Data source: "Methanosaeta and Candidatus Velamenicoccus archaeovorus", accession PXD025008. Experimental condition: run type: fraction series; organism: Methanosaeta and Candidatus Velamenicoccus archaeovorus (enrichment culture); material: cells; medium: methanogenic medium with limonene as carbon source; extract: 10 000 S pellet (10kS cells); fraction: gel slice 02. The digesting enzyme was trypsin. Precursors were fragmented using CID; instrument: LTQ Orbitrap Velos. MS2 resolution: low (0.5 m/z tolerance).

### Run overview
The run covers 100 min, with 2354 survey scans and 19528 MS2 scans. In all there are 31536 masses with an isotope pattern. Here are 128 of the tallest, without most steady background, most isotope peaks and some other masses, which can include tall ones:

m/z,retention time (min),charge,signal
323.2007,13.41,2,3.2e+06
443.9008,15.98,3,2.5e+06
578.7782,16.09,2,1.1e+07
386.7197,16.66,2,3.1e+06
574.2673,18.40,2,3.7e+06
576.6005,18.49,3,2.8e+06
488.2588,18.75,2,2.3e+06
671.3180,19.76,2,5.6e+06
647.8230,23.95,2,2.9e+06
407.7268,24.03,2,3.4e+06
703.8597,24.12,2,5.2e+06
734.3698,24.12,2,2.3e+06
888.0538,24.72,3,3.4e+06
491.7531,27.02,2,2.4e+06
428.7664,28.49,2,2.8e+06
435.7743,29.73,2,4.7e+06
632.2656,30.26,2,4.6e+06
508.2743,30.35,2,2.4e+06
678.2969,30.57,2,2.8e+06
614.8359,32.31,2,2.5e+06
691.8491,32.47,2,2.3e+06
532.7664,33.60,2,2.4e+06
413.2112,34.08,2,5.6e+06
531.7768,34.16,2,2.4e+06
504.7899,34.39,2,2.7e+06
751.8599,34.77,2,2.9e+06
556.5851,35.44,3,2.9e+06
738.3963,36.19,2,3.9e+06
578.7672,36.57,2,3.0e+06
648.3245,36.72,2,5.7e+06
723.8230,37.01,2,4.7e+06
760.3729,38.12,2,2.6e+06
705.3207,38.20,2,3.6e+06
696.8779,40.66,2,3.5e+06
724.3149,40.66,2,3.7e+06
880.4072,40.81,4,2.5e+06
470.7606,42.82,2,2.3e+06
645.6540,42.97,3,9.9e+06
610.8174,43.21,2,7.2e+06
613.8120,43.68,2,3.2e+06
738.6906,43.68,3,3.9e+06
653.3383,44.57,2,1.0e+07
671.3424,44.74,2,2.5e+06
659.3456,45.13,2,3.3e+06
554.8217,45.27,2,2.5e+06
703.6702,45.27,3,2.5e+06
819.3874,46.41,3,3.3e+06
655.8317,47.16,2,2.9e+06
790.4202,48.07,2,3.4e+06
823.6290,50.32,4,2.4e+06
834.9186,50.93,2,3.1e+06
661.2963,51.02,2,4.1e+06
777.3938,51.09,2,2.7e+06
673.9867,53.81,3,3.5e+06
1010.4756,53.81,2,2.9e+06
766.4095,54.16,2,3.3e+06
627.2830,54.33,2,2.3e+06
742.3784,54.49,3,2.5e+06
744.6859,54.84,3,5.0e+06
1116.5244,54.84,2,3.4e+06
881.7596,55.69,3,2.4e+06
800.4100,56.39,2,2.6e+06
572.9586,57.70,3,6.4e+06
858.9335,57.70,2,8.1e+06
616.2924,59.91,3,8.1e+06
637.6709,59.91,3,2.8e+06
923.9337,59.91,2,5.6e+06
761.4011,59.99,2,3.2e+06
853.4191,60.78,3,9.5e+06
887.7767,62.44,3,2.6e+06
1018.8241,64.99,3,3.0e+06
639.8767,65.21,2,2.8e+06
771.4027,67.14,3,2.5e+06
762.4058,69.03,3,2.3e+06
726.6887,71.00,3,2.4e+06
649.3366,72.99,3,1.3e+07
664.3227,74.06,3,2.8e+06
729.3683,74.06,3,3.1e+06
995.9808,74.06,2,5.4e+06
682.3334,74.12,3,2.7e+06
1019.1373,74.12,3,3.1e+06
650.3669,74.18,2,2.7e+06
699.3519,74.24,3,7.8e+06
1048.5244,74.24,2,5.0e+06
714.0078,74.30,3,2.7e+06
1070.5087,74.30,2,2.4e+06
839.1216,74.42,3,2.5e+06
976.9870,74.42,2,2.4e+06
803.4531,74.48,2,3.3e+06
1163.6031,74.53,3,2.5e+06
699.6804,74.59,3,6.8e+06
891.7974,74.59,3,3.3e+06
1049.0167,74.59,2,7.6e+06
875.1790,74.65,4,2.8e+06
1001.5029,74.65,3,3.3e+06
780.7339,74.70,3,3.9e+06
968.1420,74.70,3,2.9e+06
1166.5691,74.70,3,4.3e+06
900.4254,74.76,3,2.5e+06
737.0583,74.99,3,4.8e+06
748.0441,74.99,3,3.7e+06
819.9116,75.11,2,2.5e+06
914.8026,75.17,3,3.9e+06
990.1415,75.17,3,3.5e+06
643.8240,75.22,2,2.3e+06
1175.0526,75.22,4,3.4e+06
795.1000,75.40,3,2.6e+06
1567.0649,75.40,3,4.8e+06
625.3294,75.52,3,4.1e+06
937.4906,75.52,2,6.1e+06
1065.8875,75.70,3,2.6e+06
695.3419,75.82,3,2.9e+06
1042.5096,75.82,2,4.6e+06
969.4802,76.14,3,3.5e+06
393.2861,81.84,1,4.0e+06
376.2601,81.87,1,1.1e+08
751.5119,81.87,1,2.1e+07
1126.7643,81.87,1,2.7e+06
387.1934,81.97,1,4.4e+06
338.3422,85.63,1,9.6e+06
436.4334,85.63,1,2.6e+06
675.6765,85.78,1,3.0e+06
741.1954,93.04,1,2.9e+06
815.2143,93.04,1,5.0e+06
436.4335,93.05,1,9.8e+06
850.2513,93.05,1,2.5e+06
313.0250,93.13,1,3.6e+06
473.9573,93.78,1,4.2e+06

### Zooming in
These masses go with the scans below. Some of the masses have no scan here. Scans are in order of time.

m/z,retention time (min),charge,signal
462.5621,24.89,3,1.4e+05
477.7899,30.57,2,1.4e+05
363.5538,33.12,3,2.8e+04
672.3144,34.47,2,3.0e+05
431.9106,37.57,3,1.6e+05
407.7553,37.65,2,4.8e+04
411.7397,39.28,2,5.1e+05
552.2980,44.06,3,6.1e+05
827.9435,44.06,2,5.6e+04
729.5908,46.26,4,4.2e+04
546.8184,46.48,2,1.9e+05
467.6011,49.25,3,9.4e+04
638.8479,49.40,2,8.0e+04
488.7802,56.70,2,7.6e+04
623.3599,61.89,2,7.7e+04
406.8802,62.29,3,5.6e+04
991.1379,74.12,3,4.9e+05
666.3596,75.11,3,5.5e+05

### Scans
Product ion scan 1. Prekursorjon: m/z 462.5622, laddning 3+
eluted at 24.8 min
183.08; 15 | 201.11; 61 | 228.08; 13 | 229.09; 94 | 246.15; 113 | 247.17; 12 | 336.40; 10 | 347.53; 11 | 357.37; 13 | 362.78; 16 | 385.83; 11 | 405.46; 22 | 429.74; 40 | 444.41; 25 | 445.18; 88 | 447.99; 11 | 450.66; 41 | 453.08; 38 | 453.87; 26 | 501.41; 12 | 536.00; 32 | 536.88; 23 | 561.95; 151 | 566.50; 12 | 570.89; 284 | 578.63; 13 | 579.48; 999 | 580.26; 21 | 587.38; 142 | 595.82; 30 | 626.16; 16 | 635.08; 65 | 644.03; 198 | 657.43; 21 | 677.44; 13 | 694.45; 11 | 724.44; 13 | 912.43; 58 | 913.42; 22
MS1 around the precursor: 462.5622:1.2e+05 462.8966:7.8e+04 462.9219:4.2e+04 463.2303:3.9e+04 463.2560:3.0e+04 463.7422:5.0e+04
Best match: VESMQIEHADVK
Conf.: 0.90
Close rivals: none in contention
Peak annotations: 201.11 a2; 229.09 b2; 246.15 y2; 429.74 y11+++; 536.00 y9++; 561.95 b10-H2O++; 570.89 b10++; 579.48 y10++; 644.03 y11++

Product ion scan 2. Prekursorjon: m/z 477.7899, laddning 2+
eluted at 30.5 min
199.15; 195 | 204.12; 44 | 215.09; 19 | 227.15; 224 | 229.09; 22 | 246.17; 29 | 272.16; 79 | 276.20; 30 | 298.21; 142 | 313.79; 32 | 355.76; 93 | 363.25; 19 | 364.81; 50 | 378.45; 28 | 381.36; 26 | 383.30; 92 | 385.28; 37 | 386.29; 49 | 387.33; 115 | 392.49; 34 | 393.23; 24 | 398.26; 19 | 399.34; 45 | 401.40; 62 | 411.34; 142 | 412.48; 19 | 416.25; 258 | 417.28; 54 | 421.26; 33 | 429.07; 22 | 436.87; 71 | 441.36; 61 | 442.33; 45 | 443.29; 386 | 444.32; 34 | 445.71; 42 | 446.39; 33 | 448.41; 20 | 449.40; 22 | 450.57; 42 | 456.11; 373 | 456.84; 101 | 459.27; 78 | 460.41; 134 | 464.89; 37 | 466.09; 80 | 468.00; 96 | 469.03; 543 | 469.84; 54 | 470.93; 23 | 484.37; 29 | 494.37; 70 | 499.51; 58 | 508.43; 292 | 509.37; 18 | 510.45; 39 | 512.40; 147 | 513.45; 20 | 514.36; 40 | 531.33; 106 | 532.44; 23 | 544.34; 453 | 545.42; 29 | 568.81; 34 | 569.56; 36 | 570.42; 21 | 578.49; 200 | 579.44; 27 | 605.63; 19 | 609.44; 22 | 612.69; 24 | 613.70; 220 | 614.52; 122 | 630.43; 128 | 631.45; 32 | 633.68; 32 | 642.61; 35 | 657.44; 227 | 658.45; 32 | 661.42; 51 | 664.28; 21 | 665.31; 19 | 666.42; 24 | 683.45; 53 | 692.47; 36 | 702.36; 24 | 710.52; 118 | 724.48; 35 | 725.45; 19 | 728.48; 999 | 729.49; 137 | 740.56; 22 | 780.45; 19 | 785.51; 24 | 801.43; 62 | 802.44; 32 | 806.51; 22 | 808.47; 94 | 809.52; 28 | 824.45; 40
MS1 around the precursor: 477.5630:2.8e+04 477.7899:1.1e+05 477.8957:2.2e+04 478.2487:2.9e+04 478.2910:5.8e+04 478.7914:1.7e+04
Best match: LIALTGNPR
Conf.: 0.99
Close rivals: none in contention
Peak annotations: 199.15 a2; 227.15 b2; 272.16 y2; 298.21 b3; 383.30 a4; 386.29 y3; 411.34 b4; 412.48 b4 isotope; 443.29 y4; 444.32 y4 isotope; 469.03 p-H2O++; 494.37 b5-H2O; 512.40 b5; 513.45 b5 isotope; 544.34 y5; 545.42 y5 isotope; 657.44 y6; 658.45 y6 isotope; 666.42 b7-NH3; 683.45 b7; 728.48 y7; 729.49 y7 isotope

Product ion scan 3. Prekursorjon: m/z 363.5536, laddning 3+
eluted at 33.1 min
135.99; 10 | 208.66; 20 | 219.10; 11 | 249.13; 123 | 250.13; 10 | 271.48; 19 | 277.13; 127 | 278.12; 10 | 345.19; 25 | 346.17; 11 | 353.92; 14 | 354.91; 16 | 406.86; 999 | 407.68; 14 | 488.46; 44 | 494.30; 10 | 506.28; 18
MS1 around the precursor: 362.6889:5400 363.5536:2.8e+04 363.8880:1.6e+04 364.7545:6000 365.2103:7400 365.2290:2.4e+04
Best match: IYPAIDIKR
Conf.: 0.90
Close rivals: none in contention
Peak annotations: 208.66 y3++; 249.13 a2; 277.13 b2; 406.86 y7++; 488.46 y8++

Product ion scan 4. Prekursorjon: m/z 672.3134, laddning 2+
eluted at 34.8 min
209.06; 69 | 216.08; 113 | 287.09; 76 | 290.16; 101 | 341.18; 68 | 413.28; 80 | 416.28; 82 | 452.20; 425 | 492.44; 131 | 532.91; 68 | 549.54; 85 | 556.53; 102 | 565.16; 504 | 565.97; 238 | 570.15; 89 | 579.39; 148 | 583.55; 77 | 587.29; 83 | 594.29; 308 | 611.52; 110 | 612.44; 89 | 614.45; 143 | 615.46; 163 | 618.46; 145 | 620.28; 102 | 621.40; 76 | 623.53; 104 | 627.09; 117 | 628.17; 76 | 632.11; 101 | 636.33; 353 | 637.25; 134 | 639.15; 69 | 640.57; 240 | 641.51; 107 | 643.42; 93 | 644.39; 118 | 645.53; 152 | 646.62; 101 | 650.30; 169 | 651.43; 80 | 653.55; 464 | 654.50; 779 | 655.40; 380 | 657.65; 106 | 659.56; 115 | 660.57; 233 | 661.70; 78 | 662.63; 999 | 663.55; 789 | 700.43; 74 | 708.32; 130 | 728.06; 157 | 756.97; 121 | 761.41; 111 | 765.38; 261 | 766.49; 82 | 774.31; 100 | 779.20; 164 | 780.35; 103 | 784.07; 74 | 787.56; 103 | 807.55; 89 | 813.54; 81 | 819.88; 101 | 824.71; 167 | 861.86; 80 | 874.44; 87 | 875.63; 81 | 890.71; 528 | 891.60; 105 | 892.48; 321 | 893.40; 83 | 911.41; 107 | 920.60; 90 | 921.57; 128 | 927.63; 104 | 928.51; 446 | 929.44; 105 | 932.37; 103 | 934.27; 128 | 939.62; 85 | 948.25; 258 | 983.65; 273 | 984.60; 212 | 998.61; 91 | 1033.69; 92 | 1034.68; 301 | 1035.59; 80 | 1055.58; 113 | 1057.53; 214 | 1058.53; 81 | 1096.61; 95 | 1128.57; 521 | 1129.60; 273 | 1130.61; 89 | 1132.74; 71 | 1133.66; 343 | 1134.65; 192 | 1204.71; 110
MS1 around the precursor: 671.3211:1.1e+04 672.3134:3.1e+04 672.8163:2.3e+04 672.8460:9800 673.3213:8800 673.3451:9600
Best match: unassigned

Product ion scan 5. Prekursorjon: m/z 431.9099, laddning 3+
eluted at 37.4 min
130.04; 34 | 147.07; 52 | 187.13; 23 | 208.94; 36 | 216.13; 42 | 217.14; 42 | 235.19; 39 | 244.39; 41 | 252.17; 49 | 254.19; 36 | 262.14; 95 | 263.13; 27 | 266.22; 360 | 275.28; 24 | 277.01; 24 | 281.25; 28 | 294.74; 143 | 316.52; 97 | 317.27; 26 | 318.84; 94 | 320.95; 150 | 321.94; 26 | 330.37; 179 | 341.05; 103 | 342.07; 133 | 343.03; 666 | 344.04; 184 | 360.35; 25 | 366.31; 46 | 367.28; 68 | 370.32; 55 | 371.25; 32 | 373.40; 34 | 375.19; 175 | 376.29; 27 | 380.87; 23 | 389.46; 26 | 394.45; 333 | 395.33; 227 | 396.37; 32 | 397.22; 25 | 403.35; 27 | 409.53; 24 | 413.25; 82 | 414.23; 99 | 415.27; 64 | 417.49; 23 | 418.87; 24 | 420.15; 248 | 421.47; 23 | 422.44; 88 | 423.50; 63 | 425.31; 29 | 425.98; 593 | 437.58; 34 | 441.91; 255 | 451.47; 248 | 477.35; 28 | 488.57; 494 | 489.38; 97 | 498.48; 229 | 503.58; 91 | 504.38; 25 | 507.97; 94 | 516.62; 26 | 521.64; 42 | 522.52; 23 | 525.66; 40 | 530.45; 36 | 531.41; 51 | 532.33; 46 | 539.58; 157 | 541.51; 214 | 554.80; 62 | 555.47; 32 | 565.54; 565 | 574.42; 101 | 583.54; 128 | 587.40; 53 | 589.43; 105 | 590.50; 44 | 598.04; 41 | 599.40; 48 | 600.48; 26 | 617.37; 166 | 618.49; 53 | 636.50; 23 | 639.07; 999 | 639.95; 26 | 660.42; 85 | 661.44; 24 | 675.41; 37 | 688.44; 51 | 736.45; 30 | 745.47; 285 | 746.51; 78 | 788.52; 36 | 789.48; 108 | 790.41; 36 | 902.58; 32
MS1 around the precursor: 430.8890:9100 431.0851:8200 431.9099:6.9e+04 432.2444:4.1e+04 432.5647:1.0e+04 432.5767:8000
Best match: QGIIHGAELLDK
Conf.: 0.99
Close rivals: none in contention
Peak annotations: 147.07 y1; 262.14 y2; 330.37 b7-H2O++; 375.19 y3; 376.29 y3 isotope; 425.98 p-H2O+++; 441.91 y8++; 451.47 b9-H2O++; 488.57 y4; 489.38 y4 isotope; 498.48 y9++; 507.97 b10-H2O++; 565.54 b11-H2O++; 574.42 b11++ or y11-H2O++; 583.54 y11++; 617.37 y5; 618.49 y5 isotope; 688.44 y6; 745.47 y7; 746.51 y7 isotope

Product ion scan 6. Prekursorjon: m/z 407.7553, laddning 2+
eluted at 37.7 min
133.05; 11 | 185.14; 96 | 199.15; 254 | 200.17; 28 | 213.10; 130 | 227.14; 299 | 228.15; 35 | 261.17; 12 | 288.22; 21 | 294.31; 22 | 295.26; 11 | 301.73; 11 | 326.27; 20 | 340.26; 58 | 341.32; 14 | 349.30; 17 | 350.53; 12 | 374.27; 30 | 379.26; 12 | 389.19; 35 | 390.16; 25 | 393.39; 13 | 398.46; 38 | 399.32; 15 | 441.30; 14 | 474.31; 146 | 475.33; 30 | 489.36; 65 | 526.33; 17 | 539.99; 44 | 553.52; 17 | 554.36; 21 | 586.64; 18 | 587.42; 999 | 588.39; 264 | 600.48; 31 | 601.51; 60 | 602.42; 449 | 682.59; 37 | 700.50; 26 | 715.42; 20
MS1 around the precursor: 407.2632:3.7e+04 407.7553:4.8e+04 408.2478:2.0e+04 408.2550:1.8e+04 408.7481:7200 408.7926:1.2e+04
Best match: VLLDLKN
Conf.: 0.99
Close rivals: none in contention
Peak annotations: 133.05 y1; 185.14 a2; 213.10 b2; 261.17 y2; 326.27 b3; 374.27 y3; 441.30 b4; 489.36 y4; 554.36 b5; 602.42 y5; 682.59 b6; 715.42 y6

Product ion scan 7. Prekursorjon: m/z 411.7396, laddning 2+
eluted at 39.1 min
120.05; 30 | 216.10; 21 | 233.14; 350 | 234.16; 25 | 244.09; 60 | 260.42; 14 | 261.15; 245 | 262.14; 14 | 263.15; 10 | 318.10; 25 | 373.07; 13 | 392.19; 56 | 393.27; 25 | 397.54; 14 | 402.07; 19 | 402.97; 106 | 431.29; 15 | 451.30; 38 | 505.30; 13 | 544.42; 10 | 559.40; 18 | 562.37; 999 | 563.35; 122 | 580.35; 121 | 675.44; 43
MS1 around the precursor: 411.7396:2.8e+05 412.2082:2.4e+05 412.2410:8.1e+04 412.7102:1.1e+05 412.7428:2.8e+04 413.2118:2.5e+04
Best match: FLGLGTSK
Conf.: 0.99
Close rivals: none in contention
Peak annotations: 216.10 y2-H2O; 233.14 a2; 234.16 y2; 261.15 b2; 392.19 y4; 402.97 p-H2O++; 431.29 b4; 562.37 y6; 563.35 y6 isotope; 675.44 y7

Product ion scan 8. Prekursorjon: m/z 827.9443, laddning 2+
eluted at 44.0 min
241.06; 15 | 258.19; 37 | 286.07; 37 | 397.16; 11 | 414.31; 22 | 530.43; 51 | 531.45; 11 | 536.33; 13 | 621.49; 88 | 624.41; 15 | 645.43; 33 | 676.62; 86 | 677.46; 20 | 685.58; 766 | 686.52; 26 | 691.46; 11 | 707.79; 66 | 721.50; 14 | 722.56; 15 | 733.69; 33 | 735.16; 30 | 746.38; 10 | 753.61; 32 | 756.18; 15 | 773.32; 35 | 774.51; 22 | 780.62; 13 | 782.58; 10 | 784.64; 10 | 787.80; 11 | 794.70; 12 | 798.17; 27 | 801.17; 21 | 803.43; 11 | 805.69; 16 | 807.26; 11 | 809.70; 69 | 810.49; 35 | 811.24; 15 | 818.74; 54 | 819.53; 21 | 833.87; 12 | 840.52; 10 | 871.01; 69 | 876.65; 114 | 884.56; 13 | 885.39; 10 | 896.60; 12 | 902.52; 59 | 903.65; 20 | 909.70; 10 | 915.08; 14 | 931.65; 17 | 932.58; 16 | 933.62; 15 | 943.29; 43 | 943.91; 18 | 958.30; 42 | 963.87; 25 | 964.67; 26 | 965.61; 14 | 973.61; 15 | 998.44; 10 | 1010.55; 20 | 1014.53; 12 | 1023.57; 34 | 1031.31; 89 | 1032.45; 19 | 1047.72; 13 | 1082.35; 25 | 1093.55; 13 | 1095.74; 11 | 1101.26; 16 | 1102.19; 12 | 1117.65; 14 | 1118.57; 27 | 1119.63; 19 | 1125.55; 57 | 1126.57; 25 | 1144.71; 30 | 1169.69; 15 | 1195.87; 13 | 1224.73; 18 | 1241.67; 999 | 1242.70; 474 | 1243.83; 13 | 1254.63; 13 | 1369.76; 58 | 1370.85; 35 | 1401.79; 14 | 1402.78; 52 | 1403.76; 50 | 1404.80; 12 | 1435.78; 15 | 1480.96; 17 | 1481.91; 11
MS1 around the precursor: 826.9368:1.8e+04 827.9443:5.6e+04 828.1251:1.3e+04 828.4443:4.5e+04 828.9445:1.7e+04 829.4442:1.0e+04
Best match: WVKPIEQEDEILR
Conf.: 0.99
Close rivals: none in contention
Peak annotations: 258.19 a2; 286.07 b2; 414.31 b3; 530.43 y4; 531.45 y4 isotope; 621.49 y10++; 645.43 y5; 676.62 y11-H2O++; 685.58 y11++; 735.16 y12++; 753.61 b6; 902.52 y7; 903.65 y7 isotope; 1125.55 b9; 1144.71 y9; 1241.67 y10; 1242.70 y10 isotope; 1369.76 y11; 1370.85 y11 isotope

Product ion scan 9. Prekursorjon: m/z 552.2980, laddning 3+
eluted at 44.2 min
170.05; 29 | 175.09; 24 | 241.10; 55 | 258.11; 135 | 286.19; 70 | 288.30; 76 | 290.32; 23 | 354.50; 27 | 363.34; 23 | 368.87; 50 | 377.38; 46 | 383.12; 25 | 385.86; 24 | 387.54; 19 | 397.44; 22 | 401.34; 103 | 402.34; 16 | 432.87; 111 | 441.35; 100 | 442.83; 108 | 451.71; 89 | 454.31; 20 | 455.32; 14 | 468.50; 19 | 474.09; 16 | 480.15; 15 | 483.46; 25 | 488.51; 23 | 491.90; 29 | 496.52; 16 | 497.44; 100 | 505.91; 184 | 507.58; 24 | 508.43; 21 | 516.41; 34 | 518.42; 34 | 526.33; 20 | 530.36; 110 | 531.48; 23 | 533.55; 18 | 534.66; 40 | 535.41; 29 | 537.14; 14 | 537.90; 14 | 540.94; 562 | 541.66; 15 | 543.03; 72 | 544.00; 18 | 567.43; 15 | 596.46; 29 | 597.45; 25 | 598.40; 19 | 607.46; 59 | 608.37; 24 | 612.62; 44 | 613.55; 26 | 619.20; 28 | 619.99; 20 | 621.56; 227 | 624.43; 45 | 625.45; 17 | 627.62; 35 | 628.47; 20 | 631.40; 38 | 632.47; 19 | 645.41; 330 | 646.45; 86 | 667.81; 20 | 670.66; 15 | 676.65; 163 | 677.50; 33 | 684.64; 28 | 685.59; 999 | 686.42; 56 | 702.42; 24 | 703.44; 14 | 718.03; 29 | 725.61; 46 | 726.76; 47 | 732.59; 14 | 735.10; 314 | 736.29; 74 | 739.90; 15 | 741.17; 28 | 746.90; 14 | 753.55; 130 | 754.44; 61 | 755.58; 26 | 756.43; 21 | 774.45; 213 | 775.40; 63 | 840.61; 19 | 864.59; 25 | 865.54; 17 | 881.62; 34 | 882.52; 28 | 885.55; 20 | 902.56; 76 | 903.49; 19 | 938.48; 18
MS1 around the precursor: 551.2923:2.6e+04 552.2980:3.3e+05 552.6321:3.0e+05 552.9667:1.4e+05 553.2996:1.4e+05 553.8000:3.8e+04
The same neutral mass as scan 8, at another charge and at about the same time. Shared peaks include that scan's b2, b6, y4, y5, y7, y10++, y11++ and y12++.
Best match: WVKPIEQEDEILR
Conf.: 0.99
Close rivals: none in contention
Peak annotations: 175.09 y1; 258.11 a2; 286.19 b2; 288.30 y2; 377.38 b6++; 401.34 y3; 402.34 y3 isotope; 441.35 b7++; 442.83 y7-H2O++; 451.71 y7++; 505.91 b8++; 516.41 y8++; 530.36 y4; 531.48 y4 isotope; 621.56 y10++; 624.43 b5; 625.45 b5 isotope; 645.41 y5; 646.45 y5 isotope; 676.65 y11-H2O++; 685.59 y11++; 735.10 y12++; 753.55 b6; 754.44 b6 isotope; 774.45 y6; 775.40 y6 isotope; 881.62 b7; 902.56 y7; 903.49 y7 isotope

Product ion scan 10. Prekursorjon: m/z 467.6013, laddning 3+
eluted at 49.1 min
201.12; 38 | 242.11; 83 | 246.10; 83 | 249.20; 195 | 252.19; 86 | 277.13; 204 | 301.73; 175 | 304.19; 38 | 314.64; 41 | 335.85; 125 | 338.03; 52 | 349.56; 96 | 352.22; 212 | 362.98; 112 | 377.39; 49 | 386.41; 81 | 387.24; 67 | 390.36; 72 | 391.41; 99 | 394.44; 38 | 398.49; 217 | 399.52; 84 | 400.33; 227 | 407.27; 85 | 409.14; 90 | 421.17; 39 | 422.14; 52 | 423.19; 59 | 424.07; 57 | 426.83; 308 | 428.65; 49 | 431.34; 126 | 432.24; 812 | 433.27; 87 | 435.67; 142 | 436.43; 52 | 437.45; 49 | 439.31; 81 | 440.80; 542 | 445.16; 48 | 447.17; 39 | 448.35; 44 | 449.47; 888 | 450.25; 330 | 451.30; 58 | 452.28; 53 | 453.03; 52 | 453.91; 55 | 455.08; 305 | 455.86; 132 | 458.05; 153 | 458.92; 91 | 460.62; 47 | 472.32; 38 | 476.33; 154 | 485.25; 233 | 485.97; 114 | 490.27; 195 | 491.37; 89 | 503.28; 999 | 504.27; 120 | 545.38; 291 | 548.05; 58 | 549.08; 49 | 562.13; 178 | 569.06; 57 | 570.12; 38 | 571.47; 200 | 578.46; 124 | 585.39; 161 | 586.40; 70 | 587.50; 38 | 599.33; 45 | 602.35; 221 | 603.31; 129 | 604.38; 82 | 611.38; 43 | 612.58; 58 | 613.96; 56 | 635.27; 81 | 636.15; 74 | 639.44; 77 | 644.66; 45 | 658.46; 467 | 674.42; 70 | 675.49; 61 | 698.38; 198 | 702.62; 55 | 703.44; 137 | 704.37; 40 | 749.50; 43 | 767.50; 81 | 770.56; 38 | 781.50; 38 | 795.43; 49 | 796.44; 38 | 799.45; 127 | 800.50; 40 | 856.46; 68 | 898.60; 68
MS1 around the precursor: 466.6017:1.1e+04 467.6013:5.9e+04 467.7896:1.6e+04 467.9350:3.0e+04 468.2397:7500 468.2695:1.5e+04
Best match: LKEDVLTVAWAR
Conf.: 0.99
Close rivals: none in contention
Peak annotations: 242.11 b2; 246.10 y2; 252.19 y4++; 301.73 y5++; 352.22 y6++; 391.41 b7-H2O++; 432.24 y3; 433.27 y3 isotope; 440.80 b8-H2O++; 449.47 y8-H2O++ or b8++; 476.33 b9-H2O++; 485.25 b9++ or y4-H2O; 503.28 y4; 504.27 y4 isotope; 578.46 b10++; 602.35 y5; 698.38 b6; 703.44 y6; 704.37 y6 isotope; 799.45 b7; 800.50 b7 isotope

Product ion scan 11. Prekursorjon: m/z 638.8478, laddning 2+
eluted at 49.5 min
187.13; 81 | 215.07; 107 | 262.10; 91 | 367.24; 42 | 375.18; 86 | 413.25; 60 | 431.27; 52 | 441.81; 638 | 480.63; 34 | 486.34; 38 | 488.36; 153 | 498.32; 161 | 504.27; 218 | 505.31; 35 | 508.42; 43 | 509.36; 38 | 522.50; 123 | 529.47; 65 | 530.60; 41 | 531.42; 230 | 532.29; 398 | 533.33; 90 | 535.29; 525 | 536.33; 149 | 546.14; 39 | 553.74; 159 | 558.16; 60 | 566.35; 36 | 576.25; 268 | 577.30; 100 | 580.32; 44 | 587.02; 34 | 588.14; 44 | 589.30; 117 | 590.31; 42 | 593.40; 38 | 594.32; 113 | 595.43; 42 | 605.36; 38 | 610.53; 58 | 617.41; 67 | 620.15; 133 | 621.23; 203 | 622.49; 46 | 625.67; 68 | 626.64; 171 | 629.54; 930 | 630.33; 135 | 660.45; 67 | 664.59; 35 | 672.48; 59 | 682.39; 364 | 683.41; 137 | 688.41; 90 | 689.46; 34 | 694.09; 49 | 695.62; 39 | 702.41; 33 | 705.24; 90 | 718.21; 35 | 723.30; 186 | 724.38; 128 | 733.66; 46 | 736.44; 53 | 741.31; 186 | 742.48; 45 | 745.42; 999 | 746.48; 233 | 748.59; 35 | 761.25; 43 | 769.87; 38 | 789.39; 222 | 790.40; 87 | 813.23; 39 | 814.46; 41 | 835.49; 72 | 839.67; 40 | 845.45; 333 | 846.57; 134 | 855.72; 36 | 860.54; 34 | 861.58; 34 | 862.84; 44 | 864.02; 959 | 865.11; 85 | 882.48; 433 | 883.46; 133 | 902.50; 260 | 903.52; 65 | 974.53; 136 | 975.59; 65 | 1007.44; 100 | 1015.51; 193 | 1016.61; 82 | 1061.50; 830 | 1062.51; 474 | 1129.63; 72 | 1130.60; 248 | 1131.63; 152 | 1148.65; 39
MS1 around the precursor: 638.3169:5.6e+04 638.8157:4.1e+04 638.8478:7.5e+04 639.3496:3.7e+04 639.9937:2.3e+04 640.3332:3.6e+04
Compared with scan 5, the neutral mass is about 17.03 Da lighter. The peaks in common include that scan's y2, y3, y4, y5, y6, y7, y8++ and y9++.
Best match: [Gln->pyro-Glu]-QGIIHGAELLDK
Conf.: 0.99
Close rivals: none in contention
Peak annotations: 262.10 y2; 367.24 a4; 375.18 y3; 441.81 y8++; 488.36 y4; 498.32 y9++; 504.27 a5; 532.29 b5; 533.33 b5 isotope; 589.30 b6; 590.31 b6 isotope; 617.41 y5; 629.54 p-H2O++; 660.45 b7; 688.41 y6; 689.46 y6 isotope; 745.42 y7; 746.48 y7 isotope; 789.39 b8; 790.40 b8 isotope; 882.48 y8; 883.46 y8 isotope; 902.50 b9; 903.52 b9 isotope; 1015.51 b10; 1016.61 b10 isotope; 1130.60 b11; 1131.63 b11 isotope; 1148.65 y11-NH3

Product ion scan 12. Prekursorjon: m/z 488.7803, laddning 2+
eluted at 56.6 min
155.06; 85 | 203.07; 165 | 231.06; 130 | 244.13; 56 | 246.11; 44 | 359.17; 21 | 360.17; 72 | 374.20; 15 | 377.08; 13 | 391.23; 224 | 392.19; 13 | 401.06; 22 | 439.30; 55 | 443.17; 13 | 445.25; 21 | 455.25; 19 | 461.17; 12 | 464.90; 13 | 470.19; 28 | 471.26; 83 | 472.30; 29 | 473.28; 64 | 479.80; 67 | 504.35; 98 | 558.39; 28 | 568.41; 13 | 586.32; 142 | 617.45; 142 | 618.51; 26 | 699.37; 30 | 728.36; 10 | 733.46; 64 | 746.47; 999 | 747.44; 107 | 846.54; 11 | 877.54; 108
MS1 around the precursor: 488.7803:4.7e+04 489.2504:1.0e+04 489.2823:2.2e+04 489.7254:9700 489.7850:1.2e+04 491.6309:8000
Best match: VMELLFPK
Conf.: 0.99
Close rivals: none in contention
Peak annotations: 203.07 a2; 231.06 b2; 244.13 y2; 360.17 b3; 391.23 y3; 392.19 y3 isotope; 439.30 y7++; 445.25 a4; 455.25 b4-H2O; 473.28 b4; 479.80 p-H2O++; 504.35 y4; 558.39 a5; 586.32 b5; 617.45 y5; 618.51 y5 isotope; 733.46 b6; 746.47 y6; 747.44 y6 isotope; 877.54 y7

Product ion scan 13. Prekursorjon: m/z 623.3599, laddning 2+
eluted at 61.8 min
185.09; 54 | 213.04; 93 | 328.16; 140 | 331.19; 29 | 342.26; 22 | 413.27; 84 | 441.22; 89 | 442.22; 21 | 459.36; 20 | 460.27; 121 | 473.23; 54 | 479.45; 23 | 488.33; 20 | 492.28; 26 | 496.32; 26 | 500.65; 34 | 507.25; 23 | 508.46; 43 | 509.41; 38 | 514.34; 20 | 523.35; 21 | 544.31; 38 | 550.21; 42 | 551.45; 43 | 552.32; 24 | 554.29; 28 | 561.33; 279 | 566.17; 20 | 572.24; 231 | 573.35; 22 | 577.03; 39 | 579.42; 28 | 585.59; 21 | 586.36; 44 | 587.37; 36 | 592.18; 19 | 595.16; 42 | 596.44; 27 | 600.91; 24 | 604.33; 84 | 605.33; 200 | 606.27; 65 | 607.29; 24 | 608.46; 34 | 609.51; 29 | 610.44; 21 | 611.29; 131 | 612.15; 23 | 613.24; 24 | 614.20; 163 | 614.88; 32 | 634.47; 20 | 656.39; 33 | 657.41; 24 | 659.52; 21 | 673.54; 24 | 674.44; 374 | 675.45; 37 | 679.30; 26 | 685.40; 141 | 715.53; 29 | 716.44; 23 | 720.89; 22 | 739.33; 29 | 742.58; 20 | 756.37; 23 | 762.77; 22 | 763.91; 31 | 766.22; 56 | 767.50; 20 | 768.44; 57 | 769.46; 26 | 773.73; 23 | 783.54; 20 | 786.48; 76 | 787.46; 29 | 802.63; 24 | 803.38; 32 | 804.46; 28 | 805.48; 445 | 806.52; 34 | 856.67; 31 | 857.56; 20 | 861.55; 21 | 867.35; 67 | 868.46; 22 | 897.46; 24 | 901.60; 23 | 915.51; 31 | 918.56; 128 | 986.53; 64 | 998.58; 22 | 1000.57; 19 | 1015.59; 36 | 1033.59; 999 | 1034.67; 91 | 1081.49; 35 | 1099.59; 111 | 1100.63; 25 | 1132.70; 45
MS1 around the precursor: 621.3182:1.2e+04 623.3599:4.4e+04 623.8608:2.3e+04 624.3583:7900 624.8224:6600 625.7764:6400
Best match: IVDLMLTEALK
Conf.: 0.99
Close rivals: none in contention
Peak annotations: 185.09 a2; 213.04 b2; 328.16 b3; 331.19 y3; 413.27 a4; 441.22 b4; 460.27 y4; 554.29 b5-H2O; 561.33 y5; 572.24 b5; 573.35 b5 isotope; 614.20 p-H2O++; 656.39 y6-H2O; 674.44 y6; 675.45 y6 isotope; 685.40 b6; 768.44 b7-H2O; 769.46 b7-H2O isotope; 786.48 b7; 805.48 y7; 806.52 y7 isotope; 897.46 b8-H2O; 915.51 b8; 918.56 y8; 986.53 b9; 1015.59 y9-H2O; 1033.59 y9; 1034.67 y9 isotope; 1099.59 b10; 1100.63 b10 isotope; 1132.70 y10

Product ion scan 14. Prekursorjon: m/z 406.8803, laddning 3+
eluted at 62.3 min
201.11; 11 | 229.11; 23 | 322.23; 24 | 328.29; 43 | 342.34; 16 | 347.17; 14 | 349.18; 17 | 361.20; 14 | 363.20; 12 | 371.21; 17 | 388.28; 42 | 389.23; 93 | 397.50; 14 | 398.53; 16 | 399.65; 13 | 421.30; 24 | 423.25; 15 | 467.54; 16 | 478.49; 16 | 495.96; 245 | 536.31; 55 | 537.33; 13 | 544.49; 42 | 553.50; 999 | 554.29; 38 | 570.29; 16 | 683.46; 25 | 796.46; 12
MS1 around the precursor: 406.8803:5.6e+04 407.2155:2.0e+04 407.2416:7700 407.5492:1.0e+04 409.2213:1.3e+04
Best match: IDGHLFDVFR
Conf.: 0.99
Close rivals: none in contention
Peak annotations: 229.11 b2; 322.23 y2; 421.30 y3; 495.96 y8++; 544.49 y9-H2O++; 553.50 y9++; 796.46 y6

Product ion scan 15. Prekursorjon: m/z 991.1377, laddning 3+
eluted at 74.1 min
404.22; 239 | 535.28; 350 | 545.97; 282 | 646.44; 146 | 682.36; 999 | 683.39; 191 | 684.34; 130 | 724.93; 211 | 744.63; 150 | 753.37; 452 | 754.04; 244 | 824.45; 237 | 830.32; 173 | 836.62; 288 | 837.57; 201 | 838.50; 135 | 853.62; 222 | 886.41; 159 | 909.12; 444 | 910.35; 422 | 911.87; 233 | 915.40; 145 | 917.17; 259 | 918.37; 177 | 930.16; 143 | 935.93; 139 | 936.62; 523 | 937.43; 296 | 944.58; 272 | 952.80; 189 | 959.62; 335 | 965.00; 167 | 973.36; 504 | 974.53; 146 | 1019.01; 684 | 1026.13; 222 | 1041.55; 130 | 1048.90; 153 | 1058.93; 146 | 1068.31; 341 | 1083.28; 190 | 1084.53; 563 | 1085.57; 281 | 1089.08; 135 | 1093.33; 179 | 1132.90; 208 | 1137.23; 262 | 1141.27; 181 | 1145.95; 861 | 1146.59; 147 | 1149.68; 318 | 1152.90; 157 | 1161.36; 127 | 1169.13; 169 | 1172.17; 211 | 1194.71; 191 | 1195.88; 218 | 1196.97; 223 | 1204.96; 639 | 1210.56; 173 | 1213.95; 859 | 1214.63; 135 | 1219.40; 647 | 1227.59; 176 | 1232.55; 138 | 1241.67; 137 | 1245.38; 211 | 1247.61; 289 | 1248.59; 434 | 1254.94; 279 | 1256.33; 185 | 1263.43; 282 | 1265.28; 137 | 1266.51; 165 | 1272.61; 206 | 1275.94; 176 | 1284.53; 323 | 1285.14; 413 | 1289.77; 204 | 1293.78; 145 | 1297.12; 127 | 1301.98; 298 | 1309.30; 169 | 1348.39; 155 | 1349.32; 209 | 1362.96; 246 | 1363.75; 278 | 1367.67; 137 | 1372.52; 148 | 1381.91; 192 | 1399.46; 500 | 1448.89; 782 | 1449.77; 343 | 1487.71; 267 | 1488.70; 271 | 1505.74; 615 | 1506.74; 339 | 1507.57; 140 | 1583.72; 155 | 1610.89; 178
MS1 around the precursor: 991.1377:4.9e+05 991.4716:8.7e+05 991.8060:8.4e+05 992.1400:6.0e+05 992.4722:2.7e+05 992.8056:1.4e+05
Best match: no confident match

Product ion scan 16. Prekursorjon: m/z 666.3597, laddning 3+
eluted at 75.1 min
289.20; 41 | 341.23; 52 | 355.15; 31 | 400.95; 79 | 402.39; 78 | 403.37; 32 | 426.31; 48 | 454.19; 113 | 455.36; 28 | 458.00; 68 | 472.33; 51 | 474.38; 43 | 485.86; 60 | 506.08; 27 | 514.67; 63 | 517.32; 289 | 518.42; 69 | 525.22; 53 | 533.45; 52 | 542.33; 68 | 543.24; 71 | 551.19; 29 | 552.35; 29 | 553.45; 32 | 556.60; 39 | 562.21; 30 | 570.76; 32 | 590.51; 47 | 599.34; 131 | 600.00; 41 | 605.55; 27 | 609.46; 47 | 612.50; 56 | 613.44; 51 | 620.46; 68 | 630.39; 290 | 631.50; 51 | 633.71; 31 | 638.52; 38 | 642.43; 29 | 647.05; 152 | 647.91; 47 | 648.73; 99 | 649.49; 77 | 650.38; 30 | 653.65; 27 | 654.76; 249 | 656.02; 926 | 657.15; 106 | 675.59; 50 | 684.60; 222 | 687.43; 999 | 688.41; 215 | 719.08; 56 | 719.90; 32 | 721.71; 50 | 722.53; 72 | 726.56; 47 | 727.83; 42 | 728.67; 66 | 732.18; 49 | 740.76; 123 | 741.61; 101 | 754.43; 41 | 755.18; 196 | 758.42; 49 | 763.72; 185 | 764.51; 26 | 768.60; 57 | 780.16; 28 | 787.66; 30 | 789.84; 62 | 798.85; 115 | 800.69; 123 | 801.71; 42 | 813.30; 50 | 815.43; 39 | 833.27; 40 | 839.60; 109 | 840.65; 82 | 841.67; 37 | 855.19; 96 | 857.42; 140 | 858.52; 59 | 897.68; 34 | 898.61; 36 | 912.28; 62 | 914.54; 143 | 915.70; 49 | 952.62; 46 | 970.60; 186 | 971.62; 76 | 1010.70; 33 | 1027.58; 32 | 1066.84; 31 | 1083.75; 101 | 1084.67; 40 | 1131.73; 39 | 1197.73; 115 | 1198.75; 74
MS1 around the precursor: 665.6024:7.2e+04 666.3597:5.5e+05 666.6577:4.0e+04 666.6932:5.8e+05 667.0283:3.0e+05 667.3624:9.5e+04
Best match: EGEGVASQVLLNLGLDLNR
Conf.: 0.99
Close rivals: none in contention
Peak annotations: 289.20 y2; 402.39 y3; 454.19 b5-H2O; 455.36 b5-H2O isotope; 472.33 b5; 517.32 y4; 518.42 y4 isotope; 543.24 b6; 599.34 b12++; 620.46 y11++; 630.39 y5 or b7; 647.05 b13-H2O++; 656.02 b13++; 684.60 y12++ or b14++; 687.43 y6; 688.41 y6 isotope; 758.42 b8; 763.72 y14++; 798.85 b16++; 800.69 y7; 801.71 y7 isotope; 855.19 b17++; 857.42 b9; 858.52 b9 isotope; 914.54 y8; 915.70 y8 isotope; 970.60 b10; 971.62 b10 isotope; 1027.58 y9; 1083.75 b11; 1084.67 b11 isotope; 1197.73 b12; 1198.75 b12 isotope

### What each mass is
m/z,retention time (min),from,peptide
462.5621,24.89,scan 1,VESMQIEHADVK
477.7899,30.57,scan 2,LIALTGNPR
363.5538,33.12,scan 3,IYPAIDIKR
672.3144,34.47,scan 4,unassigned
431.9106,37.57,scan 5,QGIIHGAELLDK
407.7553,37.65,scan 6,VLLDLKN
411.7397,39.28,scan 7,FLGLGTSK
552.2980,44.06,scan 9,WVKPIEQEDEILR
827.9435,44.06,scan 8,WVKPIEQEDEILR
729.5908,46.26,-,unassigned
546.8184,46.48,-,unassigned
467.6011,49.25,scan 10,LKEDVLTVAWAR
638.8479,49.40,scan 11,[Gln->pyro-Glu]-QGIIHGAELLDK
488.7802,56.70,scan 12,VMELLFPK
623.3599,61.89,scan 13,IVDLMLTEALK
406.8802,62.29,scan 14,IDGHLFDVFR
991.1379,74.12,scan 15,unassigned
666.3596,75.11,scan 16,EGEGVASQVLLNLGLDLNR